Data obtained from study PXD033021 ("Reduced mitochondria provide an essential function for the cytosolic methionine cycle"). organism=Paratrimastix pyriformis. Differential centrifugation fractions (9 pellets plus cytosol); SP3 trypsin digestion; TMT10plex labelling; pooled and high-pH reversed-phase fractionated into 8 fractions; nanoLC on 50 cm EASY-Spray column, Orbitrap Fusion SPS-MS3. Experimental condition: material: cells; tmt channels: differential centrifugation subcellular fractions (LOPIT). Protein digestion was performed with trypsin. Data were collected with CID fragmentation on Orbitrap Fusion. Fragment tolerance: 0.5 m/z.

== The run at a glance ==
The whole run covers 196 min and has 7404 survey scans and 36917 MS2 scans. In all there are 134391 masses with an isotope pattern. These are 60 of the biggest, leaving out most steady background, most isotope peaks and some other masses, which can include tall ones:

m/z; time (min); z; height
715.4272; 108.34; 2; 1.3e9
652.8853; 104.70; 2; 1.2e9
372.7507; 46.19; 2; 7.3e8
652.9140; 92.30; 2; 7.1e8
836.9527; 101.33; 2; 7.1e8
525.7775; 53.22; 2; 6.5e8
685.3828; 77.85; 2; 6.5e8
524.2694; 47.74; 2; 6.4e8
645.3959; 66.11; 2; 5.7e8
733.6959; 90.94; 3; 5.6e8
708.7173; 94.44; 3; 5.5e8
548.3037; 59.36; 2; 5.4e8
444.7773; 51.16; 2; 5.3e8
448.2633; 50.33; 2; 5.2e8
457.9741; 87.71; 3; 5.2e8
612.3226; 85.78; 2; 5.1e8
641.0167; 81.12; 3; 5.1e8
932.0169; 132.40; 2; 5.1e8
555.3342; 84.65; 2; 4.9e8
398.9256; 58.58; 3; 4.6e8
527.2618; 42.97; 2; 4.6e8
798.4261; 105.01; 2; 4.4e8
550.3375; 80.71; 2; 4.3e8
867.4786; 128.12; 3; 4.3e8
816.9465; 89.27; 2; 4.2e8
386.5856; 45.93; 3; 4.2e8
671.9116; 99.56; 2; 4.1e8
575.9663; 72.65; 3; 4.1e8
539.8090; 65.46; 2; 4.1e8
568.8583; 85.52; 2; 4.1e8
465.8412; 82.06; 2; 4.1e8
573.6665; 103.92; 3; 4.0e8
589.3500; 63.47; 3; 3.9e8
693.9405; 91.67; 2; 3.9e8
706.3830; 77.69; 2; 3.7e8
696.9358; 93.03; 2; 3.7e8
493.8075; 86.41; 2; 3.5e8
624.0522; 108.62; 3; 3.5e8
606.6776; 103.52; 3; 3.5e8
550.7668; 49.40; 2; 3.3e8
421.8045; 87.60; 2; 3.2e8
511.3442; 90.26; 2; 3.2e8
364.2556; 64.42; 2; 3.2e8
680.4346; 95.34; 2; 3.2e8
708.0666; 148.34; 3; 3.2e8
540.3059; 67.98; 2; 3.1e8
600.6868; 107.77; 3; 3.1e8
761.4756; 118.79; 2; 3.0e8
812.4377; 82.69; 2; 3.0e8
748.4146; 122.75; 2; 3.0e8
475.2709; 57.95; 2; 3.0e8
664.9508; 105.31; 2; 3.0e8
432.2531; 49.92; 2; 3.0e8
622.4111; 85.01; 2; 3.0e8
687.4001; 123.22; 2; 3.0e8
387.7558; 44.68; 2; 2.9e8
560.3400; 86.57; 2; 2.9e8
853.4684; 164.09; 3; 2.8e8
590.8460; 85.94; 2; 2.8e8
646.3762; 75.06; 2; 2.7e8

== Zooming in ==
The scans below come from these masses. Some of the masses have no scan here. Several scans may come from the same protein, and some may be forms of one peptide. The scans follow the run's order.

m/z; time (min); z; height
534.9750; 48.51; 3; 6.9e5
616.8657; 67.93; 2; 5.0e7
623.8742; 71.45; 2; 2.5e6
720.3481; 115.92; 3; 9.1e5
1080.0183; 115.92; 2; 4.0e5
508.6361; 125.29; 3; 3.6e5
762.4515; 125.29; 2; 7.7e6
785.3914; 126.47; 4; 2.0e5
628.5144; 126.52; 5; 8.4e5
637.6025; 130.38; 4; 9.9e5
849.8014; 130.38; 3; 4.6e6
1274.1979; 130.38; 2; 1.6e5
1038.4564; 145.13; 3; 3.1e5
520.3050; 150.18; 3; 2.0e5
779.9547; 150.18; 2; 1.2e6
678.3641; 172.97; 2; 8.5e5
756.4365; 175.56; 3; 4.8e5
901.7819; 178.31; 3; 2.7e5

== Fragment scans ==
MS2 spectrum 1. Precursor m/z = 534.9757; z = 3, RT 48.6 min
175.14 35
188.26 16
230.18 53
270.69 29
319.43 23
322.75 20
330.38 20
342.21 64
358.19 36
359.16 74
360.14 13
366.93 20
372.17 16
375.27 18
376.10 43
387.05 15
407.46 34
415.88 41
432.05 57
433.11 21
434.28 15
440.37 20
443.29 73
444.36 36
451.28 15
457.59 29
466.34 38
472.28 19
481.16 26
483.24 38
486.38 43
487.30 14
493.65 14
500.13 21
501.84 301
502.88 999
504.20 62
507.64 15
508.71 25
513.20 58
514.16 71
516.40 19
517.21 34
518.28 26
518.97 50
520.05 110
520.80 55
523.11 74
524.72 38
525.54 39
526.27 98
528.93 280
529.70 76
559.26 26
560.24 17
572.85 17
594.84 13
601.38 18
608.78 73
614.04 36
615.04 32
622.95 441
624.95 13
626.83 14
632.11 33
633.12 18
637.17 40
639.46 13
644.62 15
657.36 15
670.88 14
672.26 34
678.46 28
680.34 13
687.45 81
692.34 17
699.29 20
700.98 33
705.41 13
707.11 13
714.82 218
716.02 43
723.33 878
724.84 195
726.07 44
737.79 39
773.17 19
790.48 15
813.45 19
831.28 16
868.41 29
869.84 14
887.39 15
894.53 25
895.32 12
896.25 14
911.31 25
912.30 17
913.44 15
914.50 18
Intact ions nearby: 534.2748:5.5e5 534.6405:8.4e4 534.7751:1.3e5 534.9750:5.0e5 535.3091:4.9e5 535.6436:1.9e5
Labelled peaks: 175.14 y1 +R, 359.16 y3 +PS, 466.34 y6^2 +TNK[TMT6plex], 358.19 b1 +[TMT6plex]-Q, 486.38 b2 +Q, 672.26 b3 +W, 622.95 b6^2 +TNK[TMT6plex], 714.82 b8^2 +PS, 528.93 precursor-H2O^3, 360.14 y3 isotope, 487.30 b2 isotope
Candidates, best first: {"[TMT6plex]-QQWTNK[TMT6plex]PSR": "firm"}

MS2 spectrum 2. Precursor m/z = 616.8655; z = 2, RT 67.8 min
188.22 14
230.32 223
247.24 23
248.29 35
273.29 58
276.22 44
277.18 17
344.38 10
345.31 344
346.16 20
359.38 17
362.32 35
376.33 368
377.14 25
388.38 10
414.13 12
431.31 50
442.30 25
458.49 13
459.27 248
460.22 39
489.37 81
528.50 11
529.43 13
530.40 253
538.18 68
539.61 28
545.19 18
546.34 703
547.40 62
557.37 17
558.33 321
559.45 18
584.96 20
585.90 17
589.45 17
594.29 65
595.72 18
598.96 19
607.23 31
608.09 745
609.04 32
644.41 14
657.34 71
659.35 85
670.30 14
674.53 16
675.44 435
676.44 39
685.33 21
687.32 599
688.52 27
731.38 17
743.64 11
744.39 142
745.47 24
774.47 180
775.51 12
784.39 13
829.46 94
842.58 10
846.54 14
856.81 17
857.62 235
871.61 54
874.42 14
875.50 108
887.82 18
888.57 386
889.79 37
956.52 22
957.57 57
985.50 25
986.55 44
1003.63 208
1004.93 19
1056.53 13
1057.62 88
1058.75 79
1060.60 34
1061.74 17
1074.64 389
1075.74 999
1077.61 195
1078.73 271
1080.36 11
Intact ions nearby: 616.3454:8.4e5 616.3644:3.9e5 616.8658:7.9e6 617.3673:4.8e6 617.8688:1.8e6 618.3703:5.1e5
Labelled peaks: 376.33 y1 +K[TMT6plex], 489.37 y2 +L, 546.34 y3 +G, 675.44 y4 +E, 774.47 y5 +V, 888.57 y6 +N, 345.31 b1 +[TMT6plex]-D, 459.27 b2 +N, 558.33 b3 +V, 687.32 b4 +E, 744.39 b5 +G, 857.62 b6 +L, 657.34 y4-H2O, 871.61 y6-NH3, 442.30 b2-NH3, 431.31 a2, 530.40 a3, 659.35 a4, 829.46 a6, 608.09 precursor-H2O^2, 377.14 y1 isotope, 460.22 b2 isotope, 547.40 y3 isotope, 559.45 b3 isotope, 676.44 y4 isotope, 745.47 b5 isotope, 775.51 y5 isotope
Candidates, best first: {"[TMT6plex]-DNVEGLK[TMT6plex]": "firm"}

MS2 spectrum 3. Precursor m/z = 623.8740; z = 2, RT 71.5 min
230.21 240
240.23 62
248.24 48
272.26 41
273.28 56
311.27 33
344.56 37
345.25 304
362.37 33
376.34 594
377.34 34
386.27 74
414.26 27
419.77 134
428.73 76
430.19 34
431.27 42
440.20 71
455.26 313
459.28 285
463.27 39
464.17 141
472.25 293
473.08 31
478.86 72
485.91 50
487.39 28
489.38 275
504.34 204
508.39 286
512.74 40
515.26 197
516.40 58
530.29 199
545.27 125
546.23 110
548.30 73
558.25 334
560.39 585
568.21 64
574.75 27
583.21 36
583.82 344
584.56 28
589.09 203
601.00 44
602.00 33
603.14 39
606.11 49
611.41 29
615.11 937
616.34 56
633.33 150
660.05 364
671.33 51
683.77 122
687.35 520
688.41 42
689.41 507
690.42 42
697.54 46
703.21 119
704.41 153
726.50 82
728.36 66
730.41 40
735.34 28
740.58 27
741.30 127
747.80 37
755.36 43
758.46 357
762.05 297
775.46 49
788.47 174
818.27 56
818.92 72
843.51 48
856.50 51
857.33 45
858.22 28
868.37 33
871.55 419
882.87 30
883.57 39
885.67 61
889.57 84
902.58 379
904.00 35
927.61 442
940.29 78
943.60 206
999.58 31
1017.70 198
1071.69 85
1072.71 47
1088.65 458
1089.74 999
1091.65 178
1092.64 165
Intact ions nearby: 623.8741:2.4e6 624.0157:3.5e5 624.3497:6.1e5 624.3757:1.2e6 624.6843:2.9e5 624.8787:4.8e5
Labelled peaks: 376.34 y1 +K[TMT6plex], 489.38 y2 +L, 560.39 y3 +A, 689.41 y4 +E, 788.47 y5 +V, 902.58 y6 +N, 345.25 b1 +[TMT6plex]-D, 459.28 b2 +N, 558.25 b3 +V, 687.35 b4 +E, 758.46 b5 +A, 871.55 b6 +L, 741.30 b5-NH3, 431.27 a2, 530.29 a3, 730.41 a5, 843.51 a6, 615.11 precursor-H2O^2, 377.34 y1 isotope, 688.41 b4 isotope, 690.42 y4 isotope
Candidates, best first: {"[TMT6plex]-DNVEALK[TMT6plex]": "firm"}

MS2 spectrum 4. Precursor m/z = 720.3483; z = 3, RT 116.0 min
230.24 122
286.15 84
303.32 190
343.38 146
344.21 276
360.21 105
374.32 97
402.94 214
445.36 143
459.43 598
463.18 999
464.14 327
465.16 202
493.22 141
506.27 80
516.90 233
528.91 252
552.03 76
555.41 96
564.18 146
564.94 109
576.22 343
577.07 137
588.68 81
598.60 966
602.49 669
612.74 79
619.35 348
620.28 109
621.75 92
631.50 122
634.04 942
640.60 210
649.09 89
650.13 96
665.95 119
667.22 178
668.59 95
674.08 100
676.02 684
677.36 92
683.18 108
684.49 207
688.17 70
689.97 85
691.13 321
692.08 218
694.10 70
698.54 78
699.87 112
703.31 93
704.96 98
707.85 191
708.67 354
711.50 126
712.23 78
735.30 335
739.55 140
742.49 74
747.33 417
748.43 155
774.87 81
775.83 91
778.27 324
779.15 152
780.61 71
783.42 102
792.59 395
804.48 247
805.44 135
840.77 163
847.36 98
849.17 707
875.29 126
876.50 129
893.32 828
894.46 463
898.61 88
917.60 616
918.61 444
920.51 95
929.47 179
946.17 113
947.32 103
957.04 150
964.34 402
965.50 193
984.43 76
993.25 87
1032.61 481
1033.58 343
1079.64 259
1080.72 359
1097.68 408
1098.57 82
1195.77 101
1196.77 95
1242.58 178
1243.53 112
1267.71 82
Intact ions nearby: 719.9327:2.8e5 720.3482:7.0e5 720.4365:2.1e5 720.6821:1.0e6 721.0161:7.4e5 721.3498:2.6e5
Labelled peaks: 463.18 y3 +C[Carbamidomethyl]QR, 576.22 y4 +I, 778.27 y6 +SD, 893.32 y7 +D, 964.34 y8 +A, 564.18 y9^2 +Y, 1242.58 y10 +D, 621.75 y10^2, 506.27 b2 +[TMT6plex]-EF, 619.35 b3 +I, 747.33 b4 +Q, 804.48 b5 +G, 917.60 b6 +I, 1032.61 b7 +D, 598.60 b8^2 +Y, 634.04 b9^2 +A, 735.30 b11^2 +DS, 792.59 b12^2 +D, 849.17 b13^2 +I, 875.29 y7-H2O, 612.74 y10-H2O^2, 783.42 b12-H2O^2, 691.13 y5 or b10^2, 464.14 y3 isotope, 577.07 y4 isotope, 620.28 b3 isotope, 748.43 b4 isotope, 779.15 y6 isotope, 805.44 b5 isotope, 894.46 y7 isotope, 918.61 b6 isotope, 965.50 y8 isotope, 1033.58 b7 isotope, 1243.53 y10 isotope
Candidates, best first: {"[TMT6plex]-EFIQGIDYADSDIC[Carbamidomethyl]QR": "firm"}

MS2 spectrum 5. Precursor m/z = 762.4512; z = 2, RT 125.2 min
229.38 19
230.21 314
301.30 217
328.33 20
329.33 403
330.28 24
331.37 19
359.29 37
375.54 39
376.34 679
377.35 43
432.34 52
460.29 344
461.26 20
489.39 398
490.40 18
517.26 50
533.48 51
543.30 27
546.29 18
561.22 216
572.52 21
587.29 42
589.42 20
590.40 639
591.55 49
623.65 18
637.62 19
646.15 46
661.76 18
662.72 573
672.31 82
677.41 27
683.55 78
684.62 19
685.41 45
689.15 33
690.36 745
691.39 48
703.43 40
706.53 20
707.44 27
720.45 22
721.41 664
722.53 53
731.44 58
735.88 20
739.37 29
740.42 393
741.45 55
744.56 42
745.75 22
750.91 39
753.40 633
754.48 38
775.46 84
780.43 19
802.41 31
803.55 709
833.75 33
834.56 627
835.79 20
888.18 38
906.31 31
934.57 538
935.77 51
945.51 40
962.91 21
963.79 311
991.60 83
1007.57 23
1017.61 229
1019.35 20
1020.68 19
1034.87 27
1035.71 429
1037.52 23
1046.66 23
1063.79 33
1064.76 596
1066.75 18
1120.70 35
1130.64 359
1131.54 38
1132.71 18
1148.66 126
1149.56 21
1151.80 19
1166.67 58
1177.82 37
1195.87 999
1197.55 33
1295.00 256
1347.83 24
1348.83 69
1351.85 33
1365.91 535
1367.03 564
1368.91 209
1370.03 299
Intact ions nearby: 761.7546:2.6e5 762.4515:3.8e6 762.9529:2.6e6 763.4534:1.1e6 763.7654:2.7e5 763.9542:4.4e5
Labelled peaks: 376.34 y1 +K[TMT6plex], 489.39 y2 +I, 590.40 y3 +T, 721.41 y4 +M, 834.56 y5 +L, 963.79 y6 +E, 1064.76 y7 +T, 1195.87 y8 +M, 329.33 b1 +[TMT6plex]-V, 460.29 b2 +M, 561.22 b3 +T, 690.36 b4 +E, 803.55 b5 +L, 934.57 b6 +M, 1035.71 b7 +T, 1148.66 b8 +I, 359.29 y1-NH3, 572.52 y3-H2O, 703.43 y4-H2O, 1046.66 y7-H2O, 1177.82 y8-H2O, 543.30 b3-H2O, 672.31 b4-H2O, 1017.61 b7-H2O, 1130.64 b8-H2O, 301.30 a1, 432.34 a2, 533.48 a3, 775.46 a5, 1007.57 a7, 1120.70 a8, 753.40 precursor-H2O^2, 377.35 y1 isotope, 461.26 b2 isotope, 490.40 y2 isotope, 591.55 y3 isotope, 691.39 b4 isotope, 722.53 y4 isotope, 935.77 b6 isotope, 1131.54 b8-H2O isotope, 1149.56 b8 isotope
Candidates, best first: {"[TMT6plex]-VMTELMTIK[TMT6plex]": "firm"}

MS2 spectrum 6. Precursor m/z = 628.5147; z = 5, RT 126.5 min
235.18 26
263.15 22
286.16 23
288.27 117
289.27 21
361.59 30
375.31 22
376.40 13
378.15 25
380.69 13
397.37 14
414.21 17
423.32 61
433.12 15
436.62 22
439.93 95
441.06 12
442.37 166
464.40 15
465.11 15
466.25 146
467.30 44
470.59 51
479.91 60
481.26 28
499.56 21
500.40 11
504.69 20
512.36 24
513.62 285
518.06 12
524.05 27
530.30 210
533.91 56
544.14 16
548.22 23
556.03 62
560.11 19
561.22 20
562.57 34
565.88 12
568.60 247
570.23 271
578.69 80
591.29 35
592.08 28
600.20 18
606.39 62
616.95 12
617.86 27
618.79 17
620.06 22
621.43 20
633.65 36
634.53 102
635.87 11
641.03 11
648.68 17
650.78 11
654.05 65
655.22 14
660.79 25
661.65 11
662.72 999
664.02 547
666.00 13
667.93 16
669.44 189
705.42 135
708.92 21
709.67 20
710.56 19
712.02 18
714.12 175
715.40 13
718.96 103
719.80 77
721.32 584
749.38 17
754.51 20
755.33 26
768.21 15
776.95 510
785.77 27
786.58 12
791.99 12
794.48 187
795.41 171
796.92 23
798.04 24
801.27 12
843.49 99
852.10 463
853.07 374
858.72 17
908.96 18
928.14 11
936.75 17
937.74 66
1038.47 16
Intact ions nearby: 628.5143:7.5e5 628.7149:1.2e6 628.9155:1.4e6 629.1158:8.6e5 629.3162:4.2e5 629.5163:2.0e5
Labelled peaks: 288.27 y2 +LR, 721.32 y12^2, 794.48 y13^2 +F, 530.30 y13^3, 852.10 y14^2 +D, 568.60 y14^3, 705.42 y18^3, 466.25 b2 +[TMT6plex]-VH, 439.93 b5^2 +PWE, 513.62 b6^2 +F, 570.23 b7^2 +L, 662.72 b9^2 +QG, 718.96 b10^2 +I, 467.30 b2 isotope
Candidates, best first: {"[TMT6plex]-VHPWEFLQGIDFDGSDIC[Carbamidomethyl]HRPDLR": "firm"}

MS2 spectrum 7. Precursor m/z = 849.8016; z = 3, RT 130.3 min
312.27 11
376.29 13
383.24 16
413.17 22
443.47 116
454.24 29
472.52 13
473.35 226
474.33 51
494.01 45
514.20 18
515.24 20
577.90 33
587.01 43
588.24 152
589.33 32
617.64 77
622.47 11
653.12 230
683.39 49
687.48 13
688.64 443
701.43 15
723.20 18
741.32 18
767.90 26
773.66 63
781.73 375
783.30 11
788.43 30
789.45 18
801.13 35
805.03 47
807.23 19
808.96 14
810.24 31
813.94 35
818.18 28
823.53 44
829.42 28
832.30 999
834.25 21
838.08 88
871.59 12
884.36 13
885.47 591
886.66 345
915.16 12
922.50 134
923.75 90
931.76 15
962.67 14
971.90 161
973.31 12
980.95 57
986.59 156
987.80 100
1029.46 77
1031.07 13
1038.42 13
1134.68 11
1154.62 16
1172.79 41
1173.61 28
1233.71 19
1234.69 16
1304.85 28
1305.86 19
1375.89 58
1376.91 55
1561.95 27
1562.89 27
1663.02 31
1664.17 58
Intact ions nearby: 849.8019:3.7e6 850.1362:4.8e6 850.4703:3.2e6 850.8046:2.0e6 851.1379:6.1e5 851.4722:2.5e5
Labelled peaks: 376.29 y1 +K[TMT6plex], 473.35 y2 +P, 588.24 y3 +D, 788.43 y5 +SI, 885.47 y6 +P, 443.47 y6^2, 986.59 y7 +T, 494.01 y7^2, 1172.79 y8 +W, 587.01 y8^2, 813.94 y13^2, 515.24 b3 +[TMT6plex]-GVE, 922.50 b8, 1233.71 b11 +PDV, 1304.85 b12 +A, 653.12 b12^2, 1375.89 b13 +A, 688.64 b13^2, 1561.95 b14 +W, 781.73 b14^2, 832.30 b15^2 +T, 923.75 b17^2 or y16-H2O^2, 971.90 b18-H2O^2 or b18-NH3^2, 474.33 y2 isotope, 589.33 y3 isotope, 789.45 y5 isotope, 886.66 y6 isotope, 1173.61 y8 isotope, 1234.69 b11 isotope, 1305.86 b12 isotope, 1376.91 b13 isotope, 1562.89 b14 isotope
Candidates, best first: {"[TMT6plex]-GVEPAPAAPDVAAWTPSIDPK[TMT6plex]": "firm"}

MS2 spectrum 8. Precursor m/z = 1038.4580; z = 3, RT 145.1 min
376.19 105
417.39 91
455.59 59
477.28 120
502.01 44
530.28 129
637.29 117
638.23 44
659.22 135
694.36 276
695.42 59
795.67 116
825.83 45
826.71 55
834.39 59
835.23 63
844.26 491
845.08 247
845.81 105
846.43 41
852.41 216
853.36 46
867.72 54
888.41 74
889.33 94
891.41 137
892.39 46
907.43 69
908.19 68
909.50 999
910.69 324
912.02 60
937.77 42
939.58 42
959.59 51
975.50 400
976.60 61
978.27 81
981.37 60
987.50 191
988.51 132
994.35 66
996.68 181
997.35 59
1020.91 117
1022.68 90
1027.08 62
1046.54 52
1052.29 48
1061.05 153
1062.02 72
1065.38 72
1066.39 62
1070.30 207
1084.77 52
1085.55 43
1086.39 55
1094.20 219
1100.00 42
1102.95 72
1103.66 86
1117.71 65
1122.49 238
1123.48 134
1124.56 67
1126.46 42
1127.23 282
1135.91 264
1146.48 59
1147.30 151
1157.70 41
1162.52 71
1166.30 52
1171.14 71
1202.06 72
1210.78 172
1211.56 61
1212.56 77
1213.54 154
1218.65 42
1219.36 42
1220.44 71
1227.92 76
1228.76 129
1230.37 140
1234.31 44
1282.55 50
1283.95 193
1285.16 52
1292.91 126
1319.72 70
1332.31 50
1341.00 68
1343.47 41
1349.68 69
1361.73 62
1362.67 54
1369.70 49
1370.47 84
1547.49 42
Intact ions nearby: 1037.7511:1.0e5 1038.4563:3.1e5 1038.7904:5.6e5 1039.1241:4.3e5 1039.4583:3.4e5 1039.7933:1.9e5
Labelled peaks: 376.19 y1 +K[TMT6plex], 477.28 y2 +T, 637.29 y3 +C[Carbamidomethyl], 694.36 y4 +G, 852.41 y6 +GT, 909.50 y7 +G, 1022.68 y8 +I, 996.68 y15^2, 1070.30 y16^2 +F, 1135.91 y17^2 +M, 1171.14 y18^2 +A, 1292.91 y20^2 +EN, 417.39 b4, 530.28 b5 +I, 659.22 b6 +E, 844.26 b8 +NA, 975.50 b9 +M, 1122.49 b10 +F, 1282.55 b11 +C[Carbamidomethyl], 1046.54 b17^2, 1102.95 b18^2 +I, 1210.78 b21^2 +GGT, 1369.70 b24^2 +GC[Carbamidomethyl]T, 834.39 y6-H2O, 891.41 y7-H2O, 1061.05 y16-H2O^2, 1094.20 b18-H2O^2, 638.23 y3 isotope, 695.42 y4 isotope, 845.08 b8 isotope, 853.36 y6 isotope, 910.69 y7 isotope, 976.60 b9 isotope
Candidates, best first: {"[Acetyl]-SATDIENAMFC[Carbamidomethyl]YQC[Carbamidomethyl]EQTIGGTGC[Carbamidomethyl]TK[TMT6plex]": "firm"}

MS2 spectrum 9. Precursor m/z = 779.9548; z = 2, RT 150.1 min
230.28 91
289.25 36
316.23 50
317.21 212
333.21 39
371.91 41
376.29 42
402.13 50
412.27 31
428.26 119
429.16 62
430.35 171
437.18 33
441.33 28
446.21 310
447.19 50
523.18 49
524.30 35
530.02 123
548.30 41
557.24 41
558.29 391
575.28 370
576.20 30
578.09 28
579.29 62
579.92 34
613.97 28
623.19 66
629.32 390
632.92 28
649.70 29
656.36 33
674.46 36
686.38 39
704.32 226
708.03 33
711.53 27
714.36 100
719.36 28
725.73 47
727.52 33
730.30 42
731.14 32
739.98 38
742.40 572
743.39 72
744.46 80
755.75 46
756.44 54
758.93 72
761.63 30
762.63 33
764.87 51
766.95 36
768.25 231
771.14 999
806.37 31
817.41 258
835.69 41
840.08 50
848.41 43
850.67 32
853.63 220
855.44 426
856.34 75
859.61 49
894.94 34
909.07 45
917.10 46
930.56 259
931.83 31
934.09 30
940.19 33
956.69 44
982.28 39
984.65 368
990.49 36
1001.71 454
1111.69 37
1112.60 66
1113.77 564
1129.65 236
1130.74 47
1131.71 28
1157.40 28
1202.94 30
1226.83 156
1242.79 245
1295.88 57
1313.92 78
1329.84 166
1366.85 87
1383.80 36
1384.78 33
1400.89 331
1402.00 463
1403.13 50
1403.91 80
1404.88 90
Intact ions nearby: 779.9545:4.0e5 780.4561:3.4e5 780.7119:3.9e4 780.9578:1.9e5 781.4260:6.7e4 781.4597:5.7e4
Labelled peaks: 333.21 y3 +SAR, 446.21 y4 +L, 575.28 y5 +E, 704.32 y6 +E, 817.41 y7 +I, 930.56 y8 +L, 1001.71 y9 +A, 1129.65 y10 +Q, 1242.79 y11 +L, 317.21 b1 +[TMT6plex]-S, 430.35 b2 +L, 558.29 b3 +Q, 629.32 b4 +A, 742.40 b5 +L, 855.44 b6 +I, 984.65 b7 +E, 1113.77 b8 +E, 1226.83 b9 +L, 1313.92 b10 +S, 316.23 y3-NH3, 428.26 y4-H2O, 686.38 y6-H2O, 1111.69 y10-H2O, 1112.60 y10-NH3, 412.27 b2-H2O, 1295.88 b10-H2O, 1366.85 b11-H2O, 289.25 a1, 714.36 a5, 771.14 precursor-H2O^2, 447.19 y4 isotope, 576.20 y5 isotope, 743.39 b5 isotope, 856.34 b6 isotope, 1130.74 y10 isotope
Candidates, best first: {"[TMT6plex]-SLQALIEELSAR": "firm"}

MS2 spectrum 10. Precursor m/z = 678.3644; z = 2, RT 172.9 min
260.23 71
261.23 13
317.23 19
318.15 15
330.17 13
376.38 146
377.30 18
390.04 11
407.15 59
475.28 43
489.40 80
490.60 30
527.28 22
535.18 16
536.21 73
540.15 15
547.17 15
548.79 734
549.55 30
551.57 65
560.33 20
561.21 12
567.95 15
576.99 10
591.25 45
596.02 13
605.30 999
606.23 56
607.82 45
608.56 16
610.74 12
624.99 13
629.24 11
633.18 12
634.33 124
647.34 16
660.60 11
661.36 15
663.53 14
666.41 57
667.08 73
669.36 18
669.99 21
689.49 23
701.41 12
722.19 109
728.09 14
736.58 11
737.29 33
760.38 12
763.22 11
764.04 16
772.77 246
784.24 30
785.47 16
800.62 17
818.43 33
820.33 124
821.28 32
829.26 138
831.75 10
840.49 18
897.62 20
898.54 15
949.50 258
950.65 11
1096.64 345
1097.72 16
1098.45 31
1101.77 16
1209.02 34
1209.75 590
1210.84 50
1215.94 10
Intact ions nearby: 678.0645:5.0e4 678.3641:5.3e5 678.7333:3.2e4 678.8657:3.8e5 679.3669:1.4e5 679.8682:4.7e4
Labelled peaks: 260.23 y2 +IQ, 407.15 y3 +F, 536.21 y4 +E, 722.19 y5 +W, 634.33 b4, 820.33 b5 +W, 949.50 b6 +E, 1096.64 b7 +F, 1209.75 b8 +I, 950.65 b6 isotope, 1097.72 b7 isotope, 1210.84 b8 isotope
Candidates, best first: {"[TMT6plex]-FSAVWEFIQ": "firm"}

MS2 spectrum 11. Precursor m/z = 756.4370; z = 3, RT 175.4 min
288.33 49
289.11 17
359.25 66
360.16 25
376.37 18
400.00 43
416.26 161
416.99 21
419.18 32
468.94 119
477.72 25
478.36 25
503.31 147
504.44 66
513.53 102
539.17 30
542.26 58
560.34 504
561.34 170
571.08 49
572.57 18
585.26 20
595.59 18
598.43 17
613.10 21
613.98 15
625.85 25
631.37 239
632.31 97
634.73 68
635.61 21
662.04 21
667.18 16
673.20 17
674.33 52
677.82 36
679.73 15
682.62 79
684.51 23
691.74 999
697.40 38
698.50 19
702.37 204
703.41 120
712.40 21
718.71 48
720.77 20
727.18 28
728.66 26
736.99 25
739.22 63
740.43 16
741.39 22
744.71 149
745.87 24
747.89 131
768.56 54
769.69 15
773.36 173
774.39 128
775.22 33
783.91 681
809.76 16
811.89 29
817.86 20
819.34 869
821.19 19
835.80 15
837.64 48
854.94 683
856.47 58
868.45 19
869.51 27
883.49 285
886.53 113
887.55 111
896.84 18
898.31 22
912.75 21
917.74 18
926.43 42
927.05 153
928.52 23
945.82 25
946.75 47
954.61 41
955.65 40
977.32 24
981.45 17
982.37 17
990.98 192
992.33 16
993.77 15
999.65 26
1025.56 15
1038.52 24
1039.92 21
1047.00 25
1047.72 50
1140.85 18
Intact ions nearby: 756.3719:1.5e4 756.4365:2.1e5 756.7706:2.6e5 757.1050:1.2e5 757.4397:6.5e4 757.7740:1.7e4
Labelled peaks: 288.33 y2 +LR, 359.25 y3 +A, 416.26 y4 +G, 503.31 y5 +S, 560.34 y6 +G, 631.37 y7 +A, 702.37 y8 +A, 773.36 y9 +A, 886.53 y10 +L, 999.65 y11 +I, 697.40 b5, 768.56 b6 +A, 954.61 b8 +SV, 513.53 b9^2 +A, 691.74 b12^2 +DQI, 747.89 b13^2 +L, 783.91 b14^2 +A, 819.34 b15^2 +A, 854.94 b16^2 +A, 883.49 b17^2 +G, 869.51 y10-NH3, 990.98 y21^2 or b20^2, 504.44 y5 isotope, 561.34 y6 isotope, 632.31 y7 isotope, 698.50 b5 isotope, 703.41 y8 isotope, 769.69 b6 isotope
Candidates, best first: {"[TMT6plex]-GLPTVASVADQILAAAGSGALR": "firm"}

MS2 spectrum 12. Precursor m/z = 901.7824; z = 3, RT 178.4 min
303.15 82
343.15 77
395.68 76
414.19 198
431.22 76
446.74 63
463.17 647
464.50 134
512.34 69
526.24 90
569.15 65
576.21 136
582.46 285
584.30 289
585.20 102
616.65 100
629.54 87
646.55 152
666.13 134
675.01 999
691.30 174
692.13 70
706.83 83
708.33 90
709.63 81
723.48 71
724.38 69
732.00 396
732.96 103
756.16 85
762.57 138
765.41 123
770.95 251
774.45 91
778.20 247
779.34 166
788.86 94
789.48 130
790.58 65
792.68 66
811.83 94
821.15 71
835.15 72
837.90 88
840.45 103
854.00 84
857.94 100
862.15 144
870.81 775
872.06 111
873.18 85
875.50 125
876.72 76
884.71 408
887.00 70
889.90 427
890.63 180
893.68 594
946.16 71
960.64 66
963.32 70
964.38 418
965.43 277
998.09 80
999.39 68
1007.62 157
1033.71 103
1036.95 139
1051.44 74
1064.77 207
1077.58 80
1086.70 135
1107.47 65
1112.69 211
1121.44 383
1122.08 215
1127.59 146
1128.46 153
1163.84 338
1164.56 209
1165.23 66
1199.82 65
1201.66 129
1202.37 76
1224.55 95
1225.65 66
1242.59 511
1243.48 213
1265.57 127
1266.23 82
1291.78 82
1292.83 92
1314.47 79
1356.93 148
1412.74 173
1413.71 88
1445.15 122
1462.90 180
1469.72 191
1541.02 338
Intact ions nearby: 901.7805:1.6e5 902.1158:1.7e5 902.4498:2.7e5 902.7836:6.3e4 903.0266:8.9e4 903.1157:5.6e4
Relative to scan 4, this peptide measures about 544.30 Da heavier. The peaks in common include scan 4's y3, y4, y6, y7, y8 and y10. Shifted by that mass, divided by the ion's charge: that scan's b3 to 1163.84 (b8 here), b4 to 1291.78 (b9 here), b8^2 to 870.81 (b13^2 here), b12^2 to 1064.77 (b17^2 here), b13^2 to 1121.44 (b18^2 here).
Labelled peaks: 303.15 y2 +QR, 463.17 y3 +C[Carbamidomethyl], 576.21 y4 +I, 691.30 y5 +D, 778.20 y6 +S, 893.68 y7 +D, 964.38 y8 +A, 1127.59 y9 +Y, 1242.59 y10 +D, 1412.74 y12 +GI, 706.83 y12^2, 770.95 y13^2 +Q, 343.15 b1 +[TMT6plex]-L, 414.19 b2 +A, 584.30 b4 +AV, 774.45 b5 +W[Trp->Kynurenin], 1163.84 b8 +EFI, 1291.78 b9 +Q, 675.01 b10^2 +G, 788.86 b12^2 +ID, 870.81 b13^2 +Y, 963.32 b15^2 +AD, 1064.77 b17^2 +SD, 1121.44 b18^2 +I, 1265.57 b20^2 +C[Carbamidomethyl]Q, 1051.44 y17-H2O^2, 998.09 b16-H2O^2, 585.20 b4 isotope, 692.13 y5 isotope, 1243.48 y10 isotope, 1413.71 y12 isotope
Candidates, best first: {"[TMT6plex]-LAAVW[Trp->Kynurenin]EFIQGIDYADSDIC[Carbamidomethyl]QR": "good"}

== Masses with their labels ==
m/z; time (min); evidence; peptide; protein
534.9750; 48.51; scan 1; [TMT6plex]-QQWTNK[TMT6plex]PSR; Alpha-galactosidase (A0ABQ8V192)
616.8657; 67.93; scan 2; [TMT6plex]-DNVEGLK[TMT6plex]; Alpha-galactosidase (A0ABQ8V192)
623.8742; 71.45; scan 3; [TMT6plex]-DNVEALK[TMT6plex]; Alpha-galactosidase (A0ABQ8V192)
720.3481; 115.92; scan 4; [TMT6plex]-EFIQGIDYADSDIC[Carbamidomethyl]QR; Alpha-galactosidase (A0ABQ8V192)
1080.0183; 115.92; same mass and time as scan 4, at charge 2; [TMT6plex]-EFIQGIDYADSDIC[Carbamidomethyl]QR; Alpha-galactosidase (A0ABQ8V192)
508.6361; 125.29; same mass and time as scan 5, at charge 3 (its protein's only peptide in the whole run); [TMT6plex]-VMTELMTIK[TMT6plex]; Neurofilament triplet l (A0ABQ8UR48) (rests on one peptide)
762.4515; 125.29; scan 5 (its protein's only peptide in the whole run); [TMT6plex]-VMTELMTIK[TMT6plex]; Neurofilament triplet l (A0ABQ8UR48) (rests on one peptide)
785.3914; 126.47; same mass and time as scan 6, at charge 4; [TMT6plex]-VHPWEFLQGIDFDGSDIC[Carbamidomethyl]HRPDLR; Alpha-galactosidase (A0ABQ8V192)
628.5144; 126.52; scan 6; [TMT6plex]-VHPWEFLQGIDFDGSDIC[Carbamidomethyl]HRPDLR; Alpha-galactosidase (A0ABQ8V192)
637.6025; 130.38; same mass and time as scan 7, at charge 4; [TMT6plex]-GVEPAPAAPDVAAWTPSIDPK[TMT6plex]; Hydroxylamine reductase (A0ABQ8U9F8)
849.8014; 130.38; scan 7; [TMT6plex]-GVEPAPAAPDVAAWTPSIDPK[TMT6plex]; Hydroxylamine reductase (A0ABQ8U9F8)
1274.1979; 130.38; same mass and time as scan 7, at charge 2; [TMT6plex]-GVEPAPAAPDVAAWTPSIDPK[TMT6plex]; Hydroxylamine reductase (A0ABQ8U9F8)
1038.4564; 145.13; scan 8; [Acetyl]-SATDIENAMFC[Carbamidomethyl]YQC[Carbamidomethyl]EQTIGGTGC[Carbamidomethyl]TK[TMT6plex]; Hydroxylamine reductase (A0ABQ8U9F8)
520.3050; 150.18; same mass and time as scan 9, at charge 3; [TMT6plex]-SLQALIEELSAR; Hydroxylamine reductase (A0ABQ8U9F8)
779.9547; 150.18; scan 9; [TMT6plex]-SLQALIEELSAR; Hydroxylamine reductase (A0ABQ8U9F8)
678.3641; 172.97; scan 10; [TMT6plex]-FSAVWEFIQ; Alpha-galactosidase (A0ABQ8V192)
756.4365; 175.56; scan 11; [TMT6plex]-GLPTVASVADQILAAAGSGALR; Hydroxylamine reductase (A0ABQ8U9F8)
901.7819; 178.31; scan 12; [TMT6plex]-LAAVW[Trp->Kynurenin]EFIQGIDYADSDIC[Carbamidomethyl]QR; Alpha-galactosidase (A0ABQ8V192)

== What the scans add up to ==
- Scans 1, 2, 3, 4, 6, 10 and 12: 7 peptides of Alpha-galactosidase (PAPYR_53, A0ABQ8V192). These scans cover residues 6-14, 31-37, 78-98, 103-109, 137-145 and 151-174 of its 223 residues.
- Scans 7, 8, 9 and 11: 4 peptides of Hydroxylamine reductase (PAPYR_8970, A0ABQ8U9F8). These scans cover residues 2-26, 97-129 and 383-404 of its 687 residues.